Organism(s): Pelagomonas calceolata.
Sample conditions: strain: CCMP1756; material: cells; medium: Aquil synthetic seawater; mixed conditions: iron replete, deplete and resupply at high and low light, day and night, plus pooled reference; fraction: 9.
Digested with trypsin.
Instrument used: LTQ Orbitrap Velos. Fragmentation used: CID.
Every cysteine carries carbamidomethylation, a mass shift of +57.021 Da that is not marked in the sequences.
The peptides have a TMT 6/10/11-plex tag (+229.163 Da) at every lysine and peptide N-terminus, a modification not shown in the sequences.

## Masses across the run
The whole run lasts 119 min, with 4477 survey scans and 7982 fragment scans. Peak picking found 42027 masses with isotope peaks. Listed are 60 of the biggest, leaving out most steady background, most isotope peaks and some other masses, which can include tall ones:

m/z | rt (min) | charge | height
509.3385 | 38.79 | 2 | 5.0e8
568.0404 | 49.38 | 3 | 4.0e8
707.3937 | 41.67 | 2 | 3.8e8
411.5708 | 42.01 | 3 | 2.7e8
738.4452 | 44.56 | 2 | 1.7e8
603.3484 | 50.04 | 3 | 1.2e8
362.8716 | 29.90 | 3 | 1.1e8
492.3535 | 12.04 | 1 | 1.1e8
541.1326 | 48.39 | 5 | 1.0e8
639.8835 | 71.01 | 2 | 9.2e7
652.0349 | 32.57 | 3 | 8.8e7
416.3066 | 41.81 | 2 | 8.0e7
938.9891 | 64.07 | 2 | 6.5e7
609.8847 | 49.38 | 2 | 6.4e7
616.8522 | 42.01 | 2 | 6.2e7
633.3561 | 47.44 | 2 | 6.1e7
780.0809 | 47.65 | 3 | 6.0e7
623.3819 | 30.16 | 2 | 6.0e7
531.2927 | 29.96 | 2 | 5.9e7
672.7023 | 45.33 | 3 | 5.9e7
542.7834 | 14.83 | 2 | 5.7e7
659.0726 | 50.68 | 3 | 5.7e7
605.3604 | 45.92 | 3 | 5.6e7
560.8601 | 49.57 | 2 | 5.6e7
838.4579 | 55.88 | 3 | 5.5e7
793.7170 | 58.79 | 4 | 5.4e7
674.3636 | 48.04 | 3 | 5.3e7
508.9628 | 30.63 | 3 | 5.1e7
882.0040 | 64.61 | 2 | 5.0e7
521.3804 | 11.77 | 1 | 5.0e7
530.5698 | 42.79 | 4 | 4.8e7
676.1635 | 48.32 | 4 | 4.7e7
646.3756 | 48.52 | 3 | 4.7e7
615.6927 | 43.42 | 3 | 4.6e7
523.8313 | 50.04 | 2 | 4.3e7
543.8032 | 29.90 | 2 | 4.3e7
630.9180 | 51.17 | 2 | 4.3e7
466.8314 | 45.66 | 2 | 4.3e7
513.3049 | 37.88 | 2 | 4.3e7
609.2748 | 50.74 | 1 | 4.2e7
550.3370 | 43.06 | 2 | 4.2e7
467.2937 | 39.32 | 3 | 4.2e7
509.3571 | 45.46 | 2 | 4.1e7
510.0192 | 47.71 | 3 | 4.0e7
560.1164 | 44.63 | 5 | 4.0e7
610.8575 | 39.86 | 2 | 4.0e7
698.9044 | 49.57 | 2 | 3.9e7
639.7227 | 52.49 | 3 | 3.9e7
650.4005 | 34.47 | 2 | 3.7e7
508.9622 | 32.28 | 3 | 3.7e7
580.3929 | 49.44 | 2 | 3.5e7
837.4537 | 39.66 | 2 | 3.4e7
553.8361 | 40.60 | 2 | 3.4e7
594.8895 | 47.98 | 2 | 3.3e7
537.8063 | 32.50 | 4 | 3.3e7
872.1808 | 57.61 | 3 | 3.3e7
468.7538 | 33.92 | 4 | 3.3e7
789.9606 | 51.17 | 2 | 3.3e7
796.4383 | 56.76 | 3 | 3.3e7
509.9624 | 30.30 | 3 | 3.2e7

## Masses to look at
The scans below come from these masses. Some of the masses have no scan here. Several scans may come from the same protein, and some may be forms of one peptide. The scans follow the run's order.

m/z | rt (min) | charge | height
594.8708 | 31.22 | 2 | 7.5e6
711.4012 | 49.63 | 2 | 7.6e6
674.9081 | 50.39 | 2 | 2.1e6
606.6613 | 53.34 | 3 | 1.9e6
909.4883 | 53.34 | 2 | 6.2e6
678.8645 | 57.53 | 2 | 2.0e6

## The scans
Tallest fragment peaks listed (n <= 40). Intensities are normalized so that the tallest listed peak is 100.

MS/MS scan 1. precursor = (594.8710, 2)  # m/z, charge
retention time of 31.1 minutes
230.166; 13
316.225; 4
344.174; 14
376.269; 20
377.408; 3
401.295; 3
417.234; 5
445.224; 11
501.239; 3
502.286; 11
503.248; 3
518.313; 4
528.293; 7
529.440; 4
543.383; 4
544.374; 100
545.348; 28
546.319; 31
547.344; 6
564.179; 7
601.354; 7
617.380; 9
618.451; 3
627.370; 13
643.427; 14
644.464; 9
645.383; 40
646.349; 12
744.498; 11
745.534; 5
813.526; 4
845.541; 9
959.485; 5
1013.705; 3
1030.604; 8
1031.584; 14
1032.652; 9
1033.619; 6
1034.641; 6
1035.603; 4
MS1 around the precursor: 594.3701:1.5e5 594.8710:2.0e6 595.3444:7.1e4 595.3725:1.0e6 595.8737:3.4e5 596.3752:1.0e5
Proposed sequence: NTTVPAK (99%)
Source protein: Heat shock protein 70 (PECAL_2P07290, A0A8J2SH46)
Matched peaks: 376.269 = y(1), 544.374 = y(3), 643.427 = y(4), 744.498 = y(5), 845.541 = y(6), 546.319 = b(3), 645.383 = b(4), 528.293 = b(3)-18, 627.370 = b(4)-18, 316.225 = a(1), 518.313 = a(3)

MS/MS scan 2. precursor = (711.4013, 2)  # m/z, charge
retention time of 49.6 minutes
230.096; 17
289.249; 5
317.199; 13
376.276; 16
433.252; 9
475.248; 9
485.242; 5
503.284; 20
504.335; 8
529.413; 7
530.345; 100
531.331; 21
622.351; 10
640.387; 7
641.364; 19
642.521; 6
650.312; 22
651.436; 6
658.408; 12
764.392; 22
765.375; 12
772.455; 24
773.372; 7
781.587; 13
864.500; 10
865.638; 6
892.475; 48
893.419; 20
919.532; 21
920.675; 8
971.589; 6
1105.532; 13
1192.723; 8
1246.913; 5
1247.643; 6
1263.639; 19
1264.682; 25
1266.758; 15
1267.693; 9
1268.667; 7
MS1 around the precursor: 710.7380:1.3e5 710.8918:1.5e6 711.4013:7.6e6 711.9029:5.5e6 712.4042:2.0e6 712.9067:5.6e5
Proposed sequence: SWFNQPGK (99%)
Source protein: 60S ribosomal protein L13 (PCAL00307_LOCUS21707, A0A7S4A7F1)
Matched peaks: 376.276 = y(1), 530.345 = y(3), 658.408 = y(4), 772.455 = y(5), 919.532 = y(6), 317.199 = b(1), 503.284 = b(2), 764.392 = b(4), 622.351 = a(3)

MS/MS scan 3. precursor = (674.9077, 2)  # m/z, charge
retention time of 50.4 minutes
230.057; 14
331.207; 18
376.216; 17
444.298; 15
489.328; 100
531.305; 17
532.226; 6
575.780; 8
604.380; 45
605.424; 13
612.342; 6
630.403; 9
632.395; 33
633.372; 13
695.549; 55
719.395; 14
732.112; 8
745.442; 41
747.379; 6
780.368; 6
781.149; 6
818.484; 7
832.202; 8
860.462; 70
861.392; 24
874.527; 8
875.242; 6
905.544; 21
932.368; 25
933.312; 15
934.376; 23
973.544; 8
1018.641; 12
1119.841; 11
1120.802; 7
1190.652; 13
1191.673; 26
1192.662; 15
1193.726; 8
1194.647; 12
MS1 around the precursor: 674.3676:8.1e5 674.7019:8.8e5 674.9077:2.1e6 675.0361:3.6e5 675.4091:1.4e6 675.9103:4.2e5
Proposed sequence: TISVDDLK (99%)
Source protein: Thioredoxin domain-containing protein (PECAL_3P04930, A0A8J2WVY6)
Matched peaks: 604.380 = y(3), 719.395 = y(4), 818.484 = y(5), 905.544 = y(6), 331.207 = b(1), 444.298 = b(2), 630.403 = b(4), 745.442 = b(5), 860.462 = b(6), 973.544 = b(7)

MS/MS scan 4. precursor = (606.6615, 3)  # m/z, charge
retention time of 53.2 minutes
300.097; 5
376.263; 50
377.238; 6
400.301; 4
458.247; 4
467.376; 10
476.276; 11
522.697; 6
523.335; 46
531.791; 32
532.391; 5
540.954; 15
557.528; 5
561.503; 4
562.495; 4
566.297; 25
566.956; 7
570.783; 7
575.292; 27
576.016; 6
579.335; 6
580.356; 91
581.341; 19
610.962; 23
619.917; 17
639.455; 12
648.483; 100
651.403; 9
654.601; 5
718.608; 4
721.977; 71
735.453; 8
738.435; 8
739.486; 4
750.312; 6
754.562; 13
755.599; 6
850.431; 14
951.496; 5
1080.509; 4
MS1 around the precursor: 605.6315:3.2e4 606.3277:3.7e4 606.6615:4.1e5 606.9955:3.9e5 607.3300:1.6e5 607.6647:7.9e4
Proposed sequence: GISTFDTESAGFK (99%)
Source protein: Cation-transporting P-type ATPase N-terminal domain-containing protein (PECAL_6P04890, A0A8J2T1N8)
Matched peaks: 376.263 = y(1), 523.335 = y(2), 580.356 = y(3), 651.403 = y(4), 738.435 = y(5), 735.453 = b(5), 850.431 = b(6), 951.496 = b(7), 1080.509 = b(8)

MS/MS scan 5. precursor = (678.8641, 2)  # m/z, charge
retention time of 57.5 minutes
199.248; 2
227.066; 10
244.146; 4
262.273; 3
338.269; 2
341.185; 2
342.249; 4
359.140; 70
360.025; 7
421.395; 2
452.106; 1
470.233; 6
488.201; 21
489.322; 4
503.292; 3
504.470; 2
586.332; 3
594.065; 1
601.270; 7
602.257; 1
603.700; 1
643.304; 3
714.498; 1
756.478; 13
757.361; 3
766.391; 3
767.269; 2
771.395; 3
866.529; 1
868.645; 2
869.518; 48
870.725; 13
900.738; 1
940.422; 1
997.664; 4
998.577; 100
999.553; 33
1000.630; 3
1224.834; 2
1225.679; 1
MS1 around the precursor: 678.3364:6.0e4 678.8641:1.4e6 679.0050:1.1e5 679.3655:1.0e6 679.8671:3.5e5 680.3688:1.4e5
Proposed sequence: EGGLGLIEPEN (90%)
Source protein: Sigma 54 modulation/S30EA ribosomal protein C-terminal domain-containing protein (PCAL00307_LOCUS1940, A0A7S3ZKW4)
Matched peaks: 488.201 = y(4), 601.270 = y(5), 771.395 = y(7), 586.332 = b(4), 869.518 = b(7), 998.577 = b(8)

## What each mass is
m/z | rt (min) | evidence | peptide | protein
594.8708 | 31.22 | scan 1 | NTTVPAK | Heat shock protein 70 (A0A8J2SH46)
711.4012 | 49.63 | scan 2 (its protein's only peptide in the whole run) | SWFNQPGK | 60S ribosomal protein L13 (A0A7S4A7F1) (rests on one peptide)
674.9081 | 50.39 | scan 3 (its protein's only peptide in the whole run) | TISVDDLK | Thioredoxin domain-containing protein (A0A8J2WVY6) (rests on one peptide)
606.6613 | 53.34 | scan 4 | GISTFDTESAGFK | Cation-transporting P-type ATPase N-terminal domain-containing protein (A0A8J2T1N8)
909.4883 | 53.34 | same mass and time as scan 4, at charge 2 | GISTFDTESAGFK | Cation-transporting P-type ATPase N-terminal domain-containing protein (A0A8J2T1N8)
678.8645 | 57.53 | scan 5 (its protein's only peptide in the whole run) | EGGLGLIEPEN | Sigma 54 modulation/S30EA ribosomal protein C-terminal domain-containing protein (A0A7S3ZKW4) (rests on one peptide)